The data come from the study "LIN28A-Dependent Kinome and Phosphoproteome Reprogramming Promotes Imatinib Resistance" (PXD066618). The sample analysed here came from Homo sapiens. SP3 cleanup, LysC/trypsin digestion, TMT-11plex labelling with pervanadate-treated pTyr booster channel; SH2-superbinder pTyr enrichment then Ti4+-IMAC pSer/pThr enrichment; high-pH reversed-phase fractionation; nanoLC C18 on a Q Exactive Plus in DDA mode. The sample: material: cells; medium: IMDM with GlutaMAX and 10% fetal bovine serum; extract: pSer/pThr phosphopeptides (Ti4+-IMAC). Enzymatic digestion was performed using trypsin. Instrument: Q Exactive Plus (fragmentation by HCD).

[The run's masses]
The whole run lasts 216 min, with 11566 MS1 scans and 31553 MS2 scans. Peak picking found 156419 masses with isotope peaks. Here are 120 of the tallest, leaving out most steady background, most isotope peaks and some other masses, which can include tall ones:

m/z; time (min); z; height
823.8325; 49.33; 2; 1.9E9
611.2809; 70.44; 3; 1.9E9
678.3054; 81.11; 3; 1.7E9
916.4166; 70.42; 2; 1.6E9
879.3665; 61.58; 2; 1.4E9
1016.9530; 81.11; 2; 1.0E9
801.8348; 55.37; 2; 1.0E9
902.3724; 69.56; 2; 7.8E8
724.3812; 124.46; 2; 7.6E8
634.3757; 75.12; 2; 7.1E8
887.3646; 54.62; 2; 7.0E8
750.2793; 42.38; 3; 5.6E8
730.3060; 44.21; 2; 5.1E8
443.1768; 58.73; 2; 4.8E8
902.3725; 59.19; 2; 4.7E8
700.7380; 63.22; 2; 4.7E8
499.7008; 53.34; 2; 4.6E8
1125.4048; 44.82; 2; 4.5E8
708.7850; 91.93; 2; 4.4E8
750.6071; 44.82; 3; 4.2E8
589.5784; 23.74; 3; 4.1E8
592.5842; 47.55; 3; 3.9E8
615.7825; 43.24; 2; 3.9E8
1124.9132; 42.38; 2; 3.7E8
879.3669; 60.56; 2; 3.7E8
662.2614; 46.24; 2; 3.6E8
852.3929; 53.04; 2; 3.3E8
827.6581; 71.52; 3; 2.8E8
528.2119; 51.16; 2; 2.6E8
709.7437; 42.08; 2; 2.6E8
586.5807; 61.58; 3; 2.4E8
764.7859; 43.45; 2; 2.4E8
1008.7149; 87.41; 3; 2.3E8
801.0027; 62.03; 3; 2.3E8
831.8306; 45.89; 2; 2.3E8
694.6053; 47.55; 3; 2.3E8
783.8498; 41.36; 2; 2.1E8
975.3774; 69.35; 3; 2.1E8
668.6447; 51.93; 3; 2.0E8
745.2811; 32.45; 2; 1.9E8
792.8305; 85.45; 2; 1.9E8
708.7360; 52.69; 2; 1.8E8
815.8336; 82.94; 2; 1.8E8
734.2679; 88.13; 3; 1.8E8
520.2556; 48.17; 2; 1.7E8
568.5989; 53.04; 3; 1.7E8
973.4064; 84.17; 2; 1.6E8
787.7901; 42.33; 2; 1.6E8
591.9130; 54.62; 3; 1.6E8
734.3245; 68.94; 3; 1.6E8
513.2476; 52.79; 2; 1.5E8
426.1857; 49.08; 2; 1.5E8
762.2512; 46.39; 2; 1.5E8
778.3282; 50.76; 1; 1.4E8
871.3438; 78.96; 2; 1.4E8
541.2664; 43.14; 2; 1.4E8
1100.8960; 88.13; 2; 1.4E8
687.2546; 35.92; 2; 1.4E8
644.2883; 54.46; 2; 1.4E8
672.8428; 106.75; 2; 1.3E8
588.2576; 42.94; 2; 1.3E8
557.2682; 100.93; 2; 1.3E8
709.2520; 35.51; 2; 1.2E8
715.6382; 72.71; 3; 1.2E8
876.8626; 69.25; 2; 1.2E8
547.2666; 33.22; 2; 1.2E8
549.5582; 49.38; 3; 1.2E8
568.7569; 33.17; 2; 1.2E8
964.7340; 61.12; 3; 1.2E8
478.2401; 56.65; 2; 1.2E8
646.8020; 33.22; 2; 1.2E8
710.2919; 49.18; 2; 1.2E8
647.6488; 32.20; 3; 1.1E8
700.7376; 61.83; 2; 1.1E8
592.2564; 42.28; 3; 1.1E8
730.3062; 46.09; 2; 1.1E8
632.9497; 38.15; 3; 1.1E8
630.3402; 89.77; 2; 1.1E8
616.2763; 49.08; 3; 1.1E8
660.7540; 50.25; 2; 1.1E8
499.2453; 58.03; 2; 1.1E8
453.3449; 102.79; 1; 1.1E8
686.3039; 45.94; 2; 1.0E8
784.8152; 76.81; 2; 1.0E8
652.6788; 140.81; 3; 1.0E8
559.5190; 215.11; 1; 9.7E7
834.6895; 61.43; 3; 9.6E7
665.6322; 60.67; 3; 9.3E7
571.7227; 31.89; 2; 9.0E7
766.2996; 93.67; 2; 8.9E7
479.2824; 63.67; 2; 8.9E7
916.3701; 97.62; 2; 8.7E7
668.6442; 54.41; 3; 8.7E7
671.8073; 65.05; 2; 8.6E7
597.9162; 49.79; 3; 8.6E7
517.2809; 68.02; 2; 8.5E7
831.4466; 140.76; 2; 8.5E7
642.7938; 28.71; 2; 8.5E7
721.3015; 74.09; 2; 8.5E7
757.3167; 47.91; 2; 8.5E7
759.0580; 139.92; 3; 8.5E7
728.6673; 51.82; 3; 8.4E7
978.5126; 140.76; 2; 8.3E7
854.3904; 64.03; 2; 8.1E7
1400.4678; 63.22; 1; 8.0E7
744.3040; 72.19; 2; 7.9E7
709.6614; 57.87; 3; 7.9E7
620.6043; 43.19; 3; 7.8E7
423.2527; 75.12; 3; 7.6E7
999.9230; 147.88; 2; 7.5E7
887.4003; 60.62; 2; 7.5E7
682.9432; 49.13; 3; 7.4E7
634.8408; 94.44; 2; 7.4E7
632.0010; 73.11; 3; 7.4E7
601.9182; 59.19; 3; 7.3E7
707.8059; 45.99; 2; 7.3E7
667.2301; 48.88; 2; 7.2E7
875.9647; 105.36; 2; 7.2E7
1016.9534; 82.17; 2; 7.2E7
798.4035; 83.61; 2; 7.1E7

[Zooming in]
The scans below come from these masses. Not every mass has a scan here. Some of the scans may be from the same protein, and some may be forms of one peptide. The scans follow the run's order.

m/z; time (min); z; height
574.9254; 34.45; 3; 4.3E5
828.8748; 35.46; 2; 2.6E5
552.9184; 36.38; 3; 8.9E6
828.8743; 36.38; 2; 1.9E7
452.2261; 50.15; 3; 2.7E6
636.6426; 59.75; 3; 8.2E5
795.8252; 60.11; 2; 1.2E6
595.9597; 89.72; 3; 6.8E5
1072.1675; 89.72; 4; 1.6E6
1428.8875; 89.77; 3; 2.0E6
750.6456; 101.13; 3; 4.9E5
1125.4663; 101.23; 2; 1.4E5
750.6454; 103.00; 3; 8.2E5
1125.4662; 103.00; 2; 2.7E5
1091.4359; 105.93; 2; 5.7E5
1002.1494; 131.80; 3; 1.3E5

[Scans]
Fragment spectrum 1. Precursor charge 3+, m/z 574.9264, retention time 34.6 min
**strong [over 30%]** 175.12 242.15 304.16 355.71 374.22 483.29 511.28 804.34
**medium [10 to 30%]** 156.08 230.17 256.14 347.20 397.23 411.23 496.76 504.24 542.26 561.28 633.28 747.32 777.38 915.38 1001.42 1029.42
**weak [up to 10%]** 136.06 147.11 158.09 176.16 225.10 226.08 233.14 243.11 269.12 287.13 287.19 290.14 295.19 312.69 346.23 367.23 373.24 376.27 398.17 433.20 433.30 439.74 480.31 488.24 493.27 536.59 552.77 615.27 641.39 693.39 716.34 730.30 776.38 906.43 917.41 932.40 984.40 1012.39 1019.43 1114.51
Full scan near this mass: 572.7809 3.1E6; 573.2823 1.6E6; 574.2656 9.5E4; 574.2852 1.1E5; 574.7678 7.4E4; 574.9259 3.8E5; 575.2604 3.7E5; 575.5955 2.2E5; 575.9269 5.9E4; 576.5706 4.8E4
Likeliest peptide: [+229.1629]-GSHIS[+79.9663]QGNEAEER 99%
From: BRCA1-A complex subunit RAP80 (UIMC1, Q96RL1)
Peak identities: 158.09 y1-NH3 | 175.12 y1 | 225.10 int. SH | 230.17 tag ion | 256.14 b3^2 | 287.13 y2-NH3 | 287.19 b1 | 304.16 y2 | 312.69 b4^2 | 346.23 a2 | 347.20 b5-H3PO4^2 | 374.22 b2 | 411.23 b6-H3PO4^2 | 433.20 y3 | 439.74 b7-H3PO4^2 | 483.29 a3 | 493.27 b3-H2O | 496.76 b8-H3PO4^2 | 504.24 y4 | 511.28 b3 | 542.26 p-H3PO4^3 | 561.28 b9-H3PO4^2 | 615.27 y5-H2O | 633.28 y5 | 693.39 b5-H3PO4 | 730.30 y6-NH3 | 747.32 y6 | 804.34 y7 | 915.38 y8-NH3 | 932.40 y8 | 1001.42 y9-H3PO4 | 1114.51 y10-H3PO4

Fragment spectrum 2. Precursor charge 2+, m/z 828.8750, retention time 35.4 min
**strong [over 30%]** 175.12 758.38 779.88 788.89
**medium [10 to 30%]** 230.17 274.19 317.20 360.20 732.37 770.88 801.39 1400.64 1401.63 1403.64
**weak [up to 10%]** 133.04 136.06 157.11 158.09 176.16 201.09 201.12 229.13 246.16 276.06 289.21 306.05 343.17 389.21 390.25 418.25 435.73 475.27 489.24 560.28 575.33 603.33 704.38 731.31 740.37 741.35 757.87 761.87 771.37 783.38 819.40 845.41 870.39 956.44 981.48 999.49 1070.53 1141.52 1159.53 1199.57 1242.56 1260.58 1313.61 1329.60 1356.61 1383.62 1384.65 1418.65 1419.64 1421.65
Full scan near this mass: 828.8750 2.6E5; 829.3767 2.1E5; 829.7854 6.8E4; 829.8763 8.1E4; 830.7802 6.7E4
Likeliest peptide: [+229.1629]-STGQES[+79.9663]PTAENAR 99%
From: Ribosomal biogenesis protein LAS1L (LAS1L, Q9Y4W2)
Peak identities: 157.11 y1-H2O | 158.09 y1-NH3 | 175.12 y1 | 201.09 int. AE | 229.13 y2-NH3 | 230.17 tag ion | 246.16 y2 | 289.21 a1 | 317.20 b1 | 343.17 y3-NH3 | 360.20 y3 | 390.25 a2 | 418.25 b2 | 475.27 b3 | 489.24 y4 | 560.28 y5 | 575.33 a4 | 603.33 b4 | 704.38 a5 | 732.37 b5 | 740.37 y7-H2O | 741.35 y7-NH3 | 758.38 y7 | 779.88 p-H3PO4^2 | 801.39 b6-H3PO4 | 956.44 y9-H3PO4 | 999.49 b8-H3PO4 | 1070.53 b9-H3PO4 | 1141.52 y11-H3PO4 | 1199.57 b10-H3PO4 | 1242.56 y12-H3PO4 | 1313.61 b11-H3PO4 | 1384.65 b12-H3PO4

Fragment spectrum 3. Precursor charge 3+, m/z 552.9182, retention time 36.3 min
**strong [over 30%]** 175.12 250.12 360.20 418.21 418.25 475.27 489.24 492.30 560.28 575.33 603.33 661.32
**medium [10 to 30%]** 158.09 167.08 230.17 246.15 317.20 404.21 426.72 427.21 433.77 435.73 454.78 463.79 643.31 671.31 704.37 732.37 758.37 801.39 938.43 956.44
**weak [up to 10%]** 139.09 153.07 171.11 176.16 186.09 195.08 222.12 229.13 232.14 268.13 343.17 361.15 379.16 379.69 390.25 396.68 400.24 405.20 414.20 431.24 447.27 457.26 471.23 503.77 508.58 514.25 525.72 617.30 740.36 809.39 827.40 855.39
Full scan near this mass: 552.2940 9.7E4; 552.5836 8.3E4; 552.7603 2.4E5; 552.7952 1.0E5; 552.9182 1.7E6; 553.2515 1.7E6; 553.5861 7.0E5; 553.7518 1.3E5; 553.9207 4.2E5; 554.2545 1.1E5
Same neutral mass as scan 2, at another charge. Shared peaks include scan 2's b4, b5, y1, y2, y3, y4, y5 and y7.
Likeliest peptide: [+229.1629]-STGQES[+79.9663]PTAENAR 99%
From: Ribosomal biogenesis protein LAS1L (LAS1L, Q9Y4W2)
Peak identities: 158.09 y1-NH3 | 175.12 y1 | 186.09 int. GQ | 229.13 y2-NH3 | 230.17 tag ion | 246.15 y2 | 317.20 b1 | 343.17 y3-NH3 | 360.20 y3 | 379.69 y7^2 | 390.25 a2 | 400.24 b2-H2O | 414.20 y8-H3PO4^2 | 418.25 b2 | 447.27 a3 | 457.26 b3-H2O | 471.23 y4-H2O | 475.27 b3 | 489.24 y4 | 560.28 y5 | 575.33 a4 | 603.33 b4 | 643.31 y6-H2O | 661.32 y6 | 704.37 a5 | 732.37 b5 | 740.36 y7-H2O | 758.37 y7 | 801.39 b6-H3PO4 | 827.40 y8-H3PO4 | 956.44 y9-H3PO4

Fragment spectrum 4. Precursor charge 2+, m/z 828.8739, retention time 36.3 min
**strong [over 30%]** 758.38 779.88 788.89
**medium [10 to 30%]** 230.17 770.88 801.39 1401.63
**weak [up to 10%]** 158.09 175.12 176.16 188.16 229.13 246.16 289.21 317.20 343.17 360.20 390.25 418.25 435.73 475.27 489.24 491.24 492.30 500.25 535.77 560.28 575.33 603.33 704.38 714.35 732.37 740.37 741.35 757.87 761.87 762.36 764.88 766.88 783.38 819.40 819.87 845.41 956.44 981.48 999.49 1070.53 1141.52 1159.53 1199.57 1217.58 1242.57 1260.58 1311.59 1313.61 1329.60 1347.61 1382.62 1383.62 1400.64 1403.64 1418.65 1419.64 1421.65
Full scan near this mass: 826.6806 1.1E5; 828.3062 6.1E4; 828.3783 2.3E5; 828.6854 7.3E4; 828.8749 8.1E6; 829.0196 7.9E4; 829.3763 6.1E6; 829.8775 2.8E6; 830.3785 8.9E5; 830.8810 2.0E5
Same neutral mass as scan 3, at another charge and at about the same time. The peaks in common include that scan's b4, b5, y1, y2, y3, y4, y5 and y7.
Likeliest peptide: [+229.1629]-STGQES[+79.9663]PTAENAR 99%
From: Ribosomal biogenesis protein LAS1L (LAS1L, Q9Y4W2)
Peak identities: 158.09 y1-NH3 | 175.12 y1 | 229.13 y2-NH3 | 230.17 tag ion | 246.16 y2 | 289.21 a1 | 317.20 b1 | 343.17 y3-NH3 | 360.20 y3 | 390.25 a2 | 418.25 b2 | 475.27 b3 | 489.24 y4 | 560.28 y5 | 575.33 a4 | 603.33 b4 | 704.38 a5 | 714.35 b5-H2O | 732.37 b5 | 740.37 y7-H2O | 741.35 y7-NH3 | 758.38 y7 | 779.88 p-H3PO4^2 | 801.39 b6-H3PO4 | 819.87 p-H2O^2 | 956.44 y9-H3PO4 | 999.49 b8-H3PO4 | 1070.53 b9-H3PO4 | 1141.52 y11-H3PO4 | 1199.57 b10-H3PO4 | 1242.57 y12-H3PO4 | 1313.61 b11-H3PO4

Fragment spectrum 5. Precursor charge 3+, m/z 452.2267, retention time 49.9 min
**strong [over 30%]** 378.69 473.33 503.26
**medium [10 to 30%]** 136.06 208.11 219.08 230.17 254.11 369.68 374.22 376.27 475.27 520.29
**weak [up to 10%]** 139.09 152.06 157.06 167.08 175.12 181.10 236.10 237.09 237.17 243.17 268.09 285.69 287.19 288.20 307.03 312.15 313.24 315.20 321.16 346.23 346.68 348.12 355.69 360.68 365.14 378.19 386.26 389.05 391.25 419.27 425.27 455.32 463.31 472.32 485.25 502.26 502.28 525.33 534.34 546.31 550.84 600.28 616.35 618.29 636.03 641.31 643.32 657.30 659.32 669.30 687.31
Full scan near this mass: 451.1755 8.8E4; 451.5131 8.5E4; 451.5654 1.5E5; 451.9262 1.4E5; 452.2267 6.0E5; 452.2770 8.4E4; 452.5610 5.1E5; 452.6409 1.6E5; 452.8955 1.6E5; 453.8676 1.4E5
Likeliest peptide: [+229.1629]-GSEDS[+79.9663]PPK[+229.1629] 99%
From: Phosphatidylserine synthase 1 (PTDSS1, P48651)
Peak identities: 230.17 tag ion | 237.17 y2^2 | 285.69 y3^2 | 287.19 b1 | 346.23 a2 | 360.68 y4-NH3^2 | 374.22 b2 | 376.27 y1 | 455.32 y2-H2O | 473.33 y2 | 475.27 a3 | 485.25 b3-H2O | 503.26 b3 | 600.28 b4-H2O | 618.29 b4 | 687.31 b5-H3PO4

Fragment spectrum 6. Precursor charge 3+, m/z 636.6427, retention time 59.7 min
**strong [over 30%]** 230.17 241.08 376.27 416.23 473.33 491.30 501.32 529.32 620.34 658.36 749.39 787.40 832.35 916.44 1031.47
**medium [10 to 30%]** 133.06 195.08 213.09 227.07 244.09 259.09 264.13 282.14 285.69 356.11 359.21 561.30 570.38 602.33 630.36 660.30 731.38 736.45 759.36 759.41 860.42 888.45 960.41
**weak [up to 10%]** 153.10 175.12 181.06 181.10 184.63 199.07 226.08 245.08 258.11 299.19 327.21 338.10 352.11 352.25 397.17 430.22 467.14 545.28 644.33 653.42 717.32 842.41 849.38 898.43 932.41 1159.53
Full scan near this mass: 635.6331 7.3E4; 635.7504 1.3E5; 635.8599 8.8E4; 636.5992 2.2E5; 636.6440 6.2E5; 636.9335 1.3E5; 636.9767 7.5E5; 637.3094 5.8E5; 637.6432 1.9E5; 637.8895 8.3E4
Likeliest peptide: [+229.1629]-EGIEEEDQEEDK[+229.1629] 99%
From: Ribosomal biogenesis protein LAS1L (LAS1L, Q9Y4W2)
Peak identities: 227.07 int. ED-H2O | 230.17 tag ion | 241.08 int. EE-H2O | 244.09 int. DQ | 245.08 int. ED | 258.11 int. QE | 259.09 int. EE | 359.21 b1 | 376.27 y1 | 416.23 b2 | 430.22 y5-H2O^2 | 491.30 y2 | 501.32 a3 | 529.32 b3 | 602.33 y3-H2O | 620.34 y3 | 630.36 a4 | 658.36 b4 | 731.38 y4-H2O | 749.39 y4 | 759.41 a5 | 787.40 b5 | 860.42 y5-NH3 | 888.45 a6 | 898.43 b6-H2O | 916.44 b6 | 1031.47 b7 | 1159.53 b8

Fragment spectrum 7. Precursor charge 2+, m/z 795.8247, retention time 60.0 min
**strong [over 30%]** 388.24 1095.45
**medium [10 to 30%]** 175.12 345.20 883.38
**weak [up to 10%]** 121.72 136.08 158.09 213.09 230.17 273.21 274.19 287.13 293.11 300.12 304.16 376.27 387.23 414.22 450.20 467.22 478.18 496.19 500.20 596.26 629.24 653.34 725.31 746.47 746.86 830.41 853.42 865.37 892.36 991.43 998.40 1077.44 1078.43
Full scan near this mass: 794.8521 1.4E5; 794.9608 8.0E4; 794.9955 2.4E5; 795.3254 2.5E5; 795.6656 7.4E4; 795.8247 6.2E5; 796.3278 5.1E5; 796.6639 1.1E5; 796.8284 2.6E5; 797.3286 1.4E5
Likeliest peptide: [+229.1629]-DC[+47.9847]PDSAEEYER 90%
From: Cytoplasmic FMR1-interacting protein 1 (CYFIP1, Q7L576)
Peak identities: 136.08 immonium Y | 158.09 y1-NH3 | 175.12 y1 | 213.09 int. PD | 230.17 tag ion | 287.13 y2-NH3 | 293.11 int. EY | 300.12 int. PDS | 304.16 y2 | 345.20 b1 | 450.20 y3-NH3 | 467.22 y3 | 478.18 b2-H2O | 496.19 b2 | 500.20 int. PDSAE | 596.26 y4 | 629.24 int. PDSAEE | 725.31 y5 | 865.37 y7-H2O | 883.38 y7 | 998.40 y8 | 1077.44 y9-H2O | 1078.43 y9-NH3 | 1095.45 y9

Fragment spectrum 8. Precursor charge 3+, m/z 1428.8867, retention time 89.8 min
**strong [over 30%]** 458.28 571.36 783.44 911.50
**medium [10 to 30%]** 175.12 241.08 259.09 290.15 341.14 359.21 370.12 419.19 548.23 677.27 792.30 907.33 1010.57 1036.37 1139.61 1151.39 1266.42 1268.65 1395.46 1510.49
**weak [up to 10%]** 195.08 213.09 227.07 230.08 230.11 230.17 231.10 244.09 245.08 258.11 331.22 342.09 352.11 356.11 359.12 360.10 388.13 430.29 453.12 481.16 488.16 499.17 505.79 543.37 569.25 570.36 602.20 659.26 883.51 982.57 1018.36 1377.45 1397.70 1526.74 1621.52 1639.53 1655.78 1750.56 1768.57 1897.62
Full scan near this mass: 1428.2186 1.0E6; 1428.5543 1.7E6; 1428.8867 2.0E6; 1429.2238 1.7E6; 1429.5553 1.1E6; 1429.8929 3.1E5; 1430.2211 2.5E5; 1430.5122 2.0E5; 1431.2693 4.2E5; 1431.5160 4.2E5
Likeliest peptide: [+229.1629]-EVLPDQVEEEEENDDQEEEEEDEDDEDDEEEDR picked at isotope +2 95%
From: Ribosomal biogenesis protein LAS1L (LAS1L, Q9Y4W2)
Peak identities: 175.12 y1 | 213.09 int. PD | 227.07 int. ED-H2O | 230.08 int. ND | 230.11 int. QE-CO | 230.17 tag ion | 231.10 int. EE-CO | 241.08 int. EE-H2O | 244.09 int. DQ | 245.08 int. ED | 258.11 int. QE | 259.09 int. EE | 290.15 y2 | 331.22 a1 | 341.14 int. PDQ | 342.09 int. DED-H2O | 359.12 int. END | 359.21 b1 | 360.10 int. DED | 370.12 int. EEE-H2O | 388.13 int. EEE | 419.19 y3 | 430.29 a2 | 458.28 b2 | 488.16 int. EEND | 543.37 a3 | 548.23 y4 | 569.25 int. PDQVE | 571.36 b3 | 659.26 y5-H2O | 677.27 y5 | 783.44 b5 | 792.30 y6 | 883.51 a6 | 907.33 y7 | 911.50 b6 | 982.57 a7 | 1010.57 b7 | 1018.36 y8-H2O | 1036.37 y8 | 1139.61 b8 | 1151.39 y9 | 1266.42 y10 | 1268.65 b9 | 1377.45 y11-H2O | 1395.46 y11 | 1397.70 b10 | 1510.49 y12 | 1526.74 b11 | 1621.52 y13-H2O | 1639.53 y13 | 1655.78 b12 | 1750.56 y14-H2O | 1768.57 y14 | 1897.62 y15

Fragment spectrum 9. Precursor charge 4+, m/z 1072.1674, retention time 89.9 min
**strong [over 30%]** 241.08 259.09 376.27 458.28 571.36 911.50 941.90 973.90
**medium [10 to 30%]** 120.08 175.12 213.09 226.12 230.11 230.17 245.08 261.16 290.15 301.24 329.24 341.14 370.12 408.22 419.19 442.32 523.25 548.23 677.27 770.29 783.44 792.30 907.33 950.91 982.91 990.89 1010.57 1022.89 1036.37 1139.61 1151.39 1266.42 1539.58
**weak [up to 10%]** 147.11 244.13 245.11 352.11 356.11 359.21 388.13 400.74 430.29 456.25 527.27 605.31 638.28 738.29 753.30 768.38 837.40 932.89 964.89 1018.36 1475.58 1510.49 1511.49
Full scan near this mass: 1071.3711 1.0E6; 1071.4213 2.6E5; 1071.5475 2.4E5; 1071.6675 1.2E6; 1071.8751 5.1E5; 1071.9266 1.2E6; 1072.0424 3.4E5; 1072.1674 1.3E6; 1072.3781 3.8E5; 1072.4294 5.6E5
Likeliest peptide: [+229.1629]-EVLPDQVEEEEENDDQEEEEEDEDDEDDEEEDR picked at isotope +3 95%
From: Ribosomal biogenesis protein LAS1L (LAS1L, Q9Y4W2)
Peak identities: 175.12 y1 | 213.09 int. PD | 230.17 tag ion | 241.08 int. EE-H2O | 245.08 int. ED | 259.09 int. EE | 290.15 y2 | 341.14 int. PDQ | 359.21 b1 | 370.12 int. EEE-H2O | 388.13 int. EEE | 419.19 y3 | 430.29 a2 | 458.28 b2 | 548.23 y4 | 571.36 b3 | 677.27 y5 | 783.44 b5 | 792.30 y6 | 907.33 y7 | 911.50 b6 | 1010.57 b7 | 1018.36 y8-H2O | 1036.37 y8 | 1139.61 b8 | 1151.39 y9 | 1266.42 y10 | 1510.49 y12 | 1511.49 y12+i

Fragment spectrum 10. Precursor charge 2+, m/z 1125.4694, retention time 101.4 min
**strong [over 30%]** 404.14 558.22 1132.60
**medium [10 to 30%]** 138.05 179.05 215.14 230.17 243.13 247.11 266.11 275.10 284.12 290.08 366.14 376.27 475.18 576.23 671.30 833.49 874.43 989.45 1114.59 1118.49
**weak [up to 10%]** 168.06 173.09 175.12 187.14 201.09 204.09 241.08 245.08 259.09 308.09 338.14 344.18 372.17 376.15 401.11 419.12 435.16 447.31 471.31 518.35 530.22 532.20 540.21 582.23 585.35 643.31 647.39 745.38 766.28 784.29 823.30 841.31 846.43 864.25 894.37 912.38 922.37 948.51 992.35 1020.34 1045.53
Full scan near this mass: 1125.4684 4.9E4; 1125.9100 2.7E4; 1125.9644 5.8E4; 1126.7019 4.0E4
Likeliest peptide: [+42.0106]-ADHS[+79.9663]FS[+79.9663]DGVPSDSVEAAK[+229.1629] 45% or [+42.0106]-ADHS[+79.9663]FSDGVPS[+79.9663]DSVEAAK[+229.1629] 45% or [+42.0106]-ADHSFS[+79.9663]DGVPS[+79.9663]DSVEAAK[+229.1629] 5%
From: Nucleosome assembly protein 1-like 4 (NAP1L4, Q99733)
Peak identities, taking the likeliest candidate: 201.09 a2 | 230.17 tag ion | 338.14 a3 | 366.14 b3 | 376.27 y1 | 435.16 b4-H3PO4 | 447.31 y2 | 518.35 y3 | 582.23 b5-H3PO4 | 647.39 y4 | 833.49 y6 | 864.25 b7-H3PO4 | 948.51 y7 | 1020.34 b9-H3PO4 | 1114.59 y9-H2O | 1132.60 y9

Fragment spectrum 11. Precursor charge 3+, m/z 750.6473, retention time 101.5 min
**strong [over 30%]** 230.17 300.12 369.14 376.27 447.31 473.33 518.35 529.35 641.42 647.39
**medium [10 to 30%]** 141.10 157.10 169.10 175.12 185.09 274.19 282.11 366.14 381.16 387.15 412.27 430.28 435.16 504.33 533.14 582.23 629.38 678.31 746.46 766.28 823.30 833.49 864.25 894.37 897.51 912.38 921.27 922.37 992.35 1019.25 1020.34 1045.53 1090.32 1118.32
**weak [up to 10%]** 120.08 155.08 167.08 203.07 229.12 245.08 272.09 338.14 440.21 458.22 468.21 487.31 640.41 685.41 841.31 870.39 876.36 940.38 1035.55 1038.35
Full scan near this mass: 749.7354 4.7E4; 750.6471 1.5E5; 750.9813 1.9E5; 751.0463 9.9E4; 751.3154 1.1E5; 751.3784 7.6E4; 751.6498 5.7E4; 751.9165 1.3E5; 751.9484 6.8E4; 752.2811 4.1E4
Likeliest peptide: [+42.0106]-ADHS[+79.9663]FS[+79.9663]DGVPSDSVEAAK[+229.1629] 95%
From: Nucleosome assembly protein 1-like 4 (NAP1L4, Q99733)
Peak identities: 120.08 immonium F | 157.10 int. GV | 167.08 int. PS-H2O | 185.09 int. PS | 203.07 int. SD | 229.12 int. VE | 230.17 tag ion | 282.11 int. PSD-H2O | 300.12 int. PSD | 338.14 a3 | 366.14 b3 | 376.27 y1 | 387.15 int. PSDS | 430.28 y2-NH3 | 435.16 b4-H3PO4 | 447.31 y2 | 518.35 y3 | 533.14 b4 | 582.23 b5-H3PO4 | 629.38 y4-H2O | 647.39 y4 | 746.46 y5 | 833.49 y6 | 864.25 b7-H3PO4 | 921.27 b8-H3PO4 | 1019.25 b8 | 1020.34 b9-H3PO4 | 1035.55 y8 | 1090.32 a9 | 1118.32 b9

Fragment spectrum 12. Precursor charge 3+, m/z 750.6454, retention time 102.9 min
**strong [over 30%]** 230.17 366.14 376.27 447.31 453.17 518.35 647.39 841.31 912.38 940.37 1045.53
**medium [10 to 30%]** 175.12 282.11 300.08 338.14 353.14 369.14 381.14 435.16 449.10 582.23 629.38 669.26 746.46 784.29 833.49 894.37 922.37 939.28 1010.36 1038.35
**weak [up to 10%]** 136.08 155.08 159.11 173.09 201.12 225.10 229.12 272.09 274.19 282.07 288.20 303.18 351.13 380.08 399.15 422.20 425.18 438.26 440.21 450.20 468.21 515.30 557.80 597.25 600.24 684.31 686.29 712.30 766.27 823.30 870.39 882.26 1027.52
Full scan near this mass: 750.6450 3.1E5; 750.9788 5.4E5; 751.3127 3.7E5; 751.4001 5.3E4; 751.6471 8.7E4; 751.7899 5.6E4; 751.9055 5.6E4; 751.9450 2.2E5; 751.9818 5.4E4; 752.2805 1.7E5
The same precursor as scan 11. A modification may sit on another residue here, which would move the fragments between the two sites. The peaks in common include scan 11's b3, y1, y2, y3, y4, y5 and y6.
Likeliest peptide: [+42.0106]-ADHSFS[+79.9663]DGVPS[+79.9663]DSVEAAK[+229.1629] 90%
From: Nucleosome assembly protein 1-like 4 (NAP1L4, Q99733)
Peak identities: 201.12 int. VE-CO | 225.10 int. HS | 229.12 int. VE | 230.17 tag ion | 338.14 a3 | 366.14 b3 | 376.27 y1 | 380.08 int. PS[+79.9663]D | 425.18 a4 | 435.16 b4-H2O | 447.31 y2 | 453.17 b4 | 518.35 y3 | 557.80 y9-H3PO4^2 | 582.23 b5-H2O | 600.24 b5 | 629.38 y4-H2O | 647.39 y4 | 669.26 b6-H3PO4 | 746.46 y5 | 784.29 b7-H3PO4 | 833.49 y6 | 841.31 b8-H3PO4 | 882.26 b7 | 939.28 b8 | 940.37 b9-H3PO4 | 1010.36 a9 | 1038.35 b9

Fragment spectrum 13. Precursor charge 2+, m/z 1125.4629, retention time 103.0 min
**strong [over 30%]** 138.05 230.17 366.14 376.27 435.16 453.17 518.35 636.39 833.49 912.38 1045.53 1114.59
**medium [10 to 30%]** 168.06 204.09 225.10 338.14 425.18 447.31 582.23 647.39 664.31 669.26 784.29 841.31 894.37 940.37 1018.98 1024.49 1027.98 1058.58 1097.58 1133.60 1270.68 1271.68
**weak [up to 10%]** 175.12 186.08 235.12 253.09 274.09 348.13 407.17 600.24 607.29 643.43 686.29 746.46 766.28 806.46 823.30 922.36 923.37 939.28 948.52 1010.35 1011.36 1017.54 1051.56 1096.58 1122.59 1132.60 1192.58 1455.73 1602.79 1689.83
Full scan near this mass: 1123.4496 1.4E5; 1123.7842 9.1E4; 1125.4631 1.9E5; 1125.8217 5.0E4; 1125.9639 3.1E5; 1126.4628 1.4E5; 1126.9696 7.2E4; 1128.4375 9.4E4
The same neutral mass as scan 12, in a different charge state and at about the same time. The peaks in common include scan 12's b5, b8, y1, y2, y3, y4, y5 and y6.
Likeliest peptide: [+42.0106]-ADHSFS[+79.9663]DGVPS[+79.9663]DSVEAAK[+229.1629] 99%
From: Nucleosome assembly protein 1-like 4 (NAP1L4, Q99733)
Peak identities: 225.10 int. HS | 230.17 tag ion | 253.09 int. DH | 338.14 a3 | 348.13 b3-H2O | 366.14 b3 | 376.27 y1 | 425.18 a4 | 435.16 b4-H2O | 447.31 y2 | 453.17 b4 | 518.35 y3 | 582.23 b5-H2O | 600.24 b5 | 647.39 y4 | 669.26 b6-H3PO4 | 746.46 y5 | 784.29 b7-H3PO4 | 833.49 y6 | 841.31 b8-H3PO4 | 939.28 b8 | 940.37 b9-H3PO4 | 948.52 y7 | 1017.54 y8-H3PO4 | 1114.59 y9-H3PO4 | 1270.68 y11-H3PO4

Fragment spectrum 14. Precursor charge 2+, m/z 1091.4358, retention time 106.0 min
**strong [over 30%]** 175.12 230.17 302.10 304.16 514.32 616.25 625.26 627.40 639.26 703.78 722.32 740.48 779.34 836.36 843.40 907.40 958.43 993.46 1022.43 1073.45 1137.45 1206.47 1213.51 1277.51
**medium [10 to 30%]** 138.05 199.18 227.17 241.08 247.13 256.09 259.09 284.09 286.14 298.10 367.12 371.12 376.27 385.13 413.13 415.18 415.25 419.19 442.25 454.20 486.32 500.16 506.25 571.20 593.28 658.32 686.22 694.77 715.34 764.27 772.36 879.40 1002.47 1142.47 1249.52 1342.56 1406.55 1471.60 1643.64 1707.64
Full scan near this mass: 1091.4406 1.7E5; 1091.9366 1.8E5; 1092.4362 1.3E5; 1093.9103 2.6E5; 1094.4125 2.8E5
Likeliest peptide: no confident match

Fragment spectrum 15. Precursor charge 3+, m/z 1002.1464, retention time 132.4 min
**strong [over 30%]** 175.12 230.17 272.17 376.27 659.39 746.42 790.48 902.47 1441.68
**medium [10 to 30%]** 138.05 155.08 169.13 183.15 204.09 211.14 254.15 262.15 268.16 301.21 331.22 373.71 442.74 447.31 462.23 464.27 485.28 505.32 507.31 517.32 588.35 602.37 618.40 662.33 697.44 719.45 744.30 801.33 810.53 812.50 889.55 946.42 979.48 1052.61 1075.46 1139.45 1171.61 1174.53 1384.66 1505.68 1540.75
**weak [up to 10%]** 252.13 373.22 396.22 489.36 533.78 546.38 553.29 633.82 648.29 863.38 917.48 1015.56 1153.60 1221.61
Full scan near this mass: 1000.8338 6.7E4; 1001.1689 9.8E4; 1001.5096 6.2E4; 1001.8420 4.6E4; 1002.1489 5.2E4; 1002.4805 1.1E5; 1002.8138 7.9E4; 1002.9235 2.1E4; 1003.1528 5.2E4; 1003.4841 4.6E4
Likeliest peptide: [+229.1629]-SSLAASS[+79.9663]SLSSIVGPLVEM[+15.9949]NTGEAESR 50% or [+229.1629]-SSLAASSS[+79.9663]LSSIVGPLVEM[+15.9949]NTGEAESR 25% or [+229.1629]-SSLAASSSLS[+79.9663]SIVGPLVEM[+15.9949]NTGEAESR 10% or [+229.1629]-SSLAASSSLSS[+79.9663]IVGPLVEM[+15.9949]NTGEAESR 5%
From: E3 ubiquitin-protein ligase makorin-1 (MKRN1, Q9UHC7)
Peak identities, taking the likeliest candidate: 175.12 y1 | 230.17 tag ion | 254.15 int. VGP | 262.15 y2 | 268.16 int. GPL | 462.23 y4 | 517.32 b3 | 588.35 b4 | 648.29 y6 | 659.39 b5 | 746.42 b6 | 863.38 y8 | 902.47 b8-H3PO4 | 946.42 y9-CH4SO | 1015.56 b9-H3PO4 | 1075.46 y10-CH4SO | 1139.45 y10 | 1174.53 y11-CH4SO | 1384.66 y13-CH4SO | 1441.68 y14-CH4SO | 1505.68 y14 | 1540.75 y15-CH4SO

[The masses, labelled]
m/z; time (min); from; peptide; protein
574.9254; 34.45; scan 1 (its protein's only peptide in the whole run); [+229.1629]-GSHIS[+79.9663]QGNEAEER; UIMC1 (rests on one peptide)
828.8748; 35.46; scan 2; [+229.1629]-STGQES[+79.9663]PTAENAR; LAS1L
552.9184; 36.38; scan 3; [+229.1629]-STGQES[+79.9663]PTAENAR; LAS1L
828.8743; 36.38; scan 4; [+229.1629]-STGQES[+79.9663]PTAENAR; LAS1L
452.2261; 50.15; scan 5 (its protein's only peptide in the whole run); [+229.1629]-GSEDS[+79.9663]PPK[+229.1629]; PTDSS1 (rests on one peptide)
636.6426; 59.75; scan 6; [+229.1629]-EGIEEEDQEEDK[+229.1629]; LAS1L
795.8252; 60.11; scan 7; [+229.1629]-DC[+47.9847]PDSAEEYER; CYFIP1
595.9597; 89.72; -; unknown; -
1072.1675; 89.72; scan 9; [+229.1629]-EVLPDQVEEEEENDDQEEEEEDEDDEDDEEEDR picked at isotope +3; LAS1L
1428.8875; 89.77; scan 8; [+229.1629]-EVLPDQVEEEEENDDQEEEEEDEDDEDDEEEDR picked at isotope +2; LAS1L
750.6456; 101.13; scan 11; [+42.0106]-ADHS[+79.9663]FS[+79.9663]DGVPSDSVEAAK[+229.1629]; NAP1L4
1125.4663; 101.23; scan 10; [+42.0106]-ADHS[+79.9663]FS[+79.9663]DGVPSDSVEAAK[+229.1629] (site uncertain); NAP1L4
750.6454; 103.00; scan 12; [+42.0106]-ADHSFS[+79.9663]DGVPS[+79.9663]DSVEAAK[+229.1629]; NAP1L4
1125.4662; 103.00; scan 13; [+42.0106]-ADHSFS[+79.9663]DGVPS[+79.9663]DSVEAAK[+229.1629]; NAP1L4
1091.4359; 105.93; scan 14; unknown; -
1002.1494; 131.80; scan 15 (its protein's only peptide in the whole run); [+229.1629]-SSLAASS[+79.9663]SLSSIVGPLVEM[+15.9949]NTGEAESR (site uncertain); MKRN1 (rests on one peptide)

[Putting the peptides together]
- Scans 2, 3, 4, 6, 8 and 9: 3 peptides of Ribosomal biogenesis protein LAS1L (LAS1L, Q9Y4W2). These scans cover residues 204-215, 573-605 and 612-624 of its 734 residues.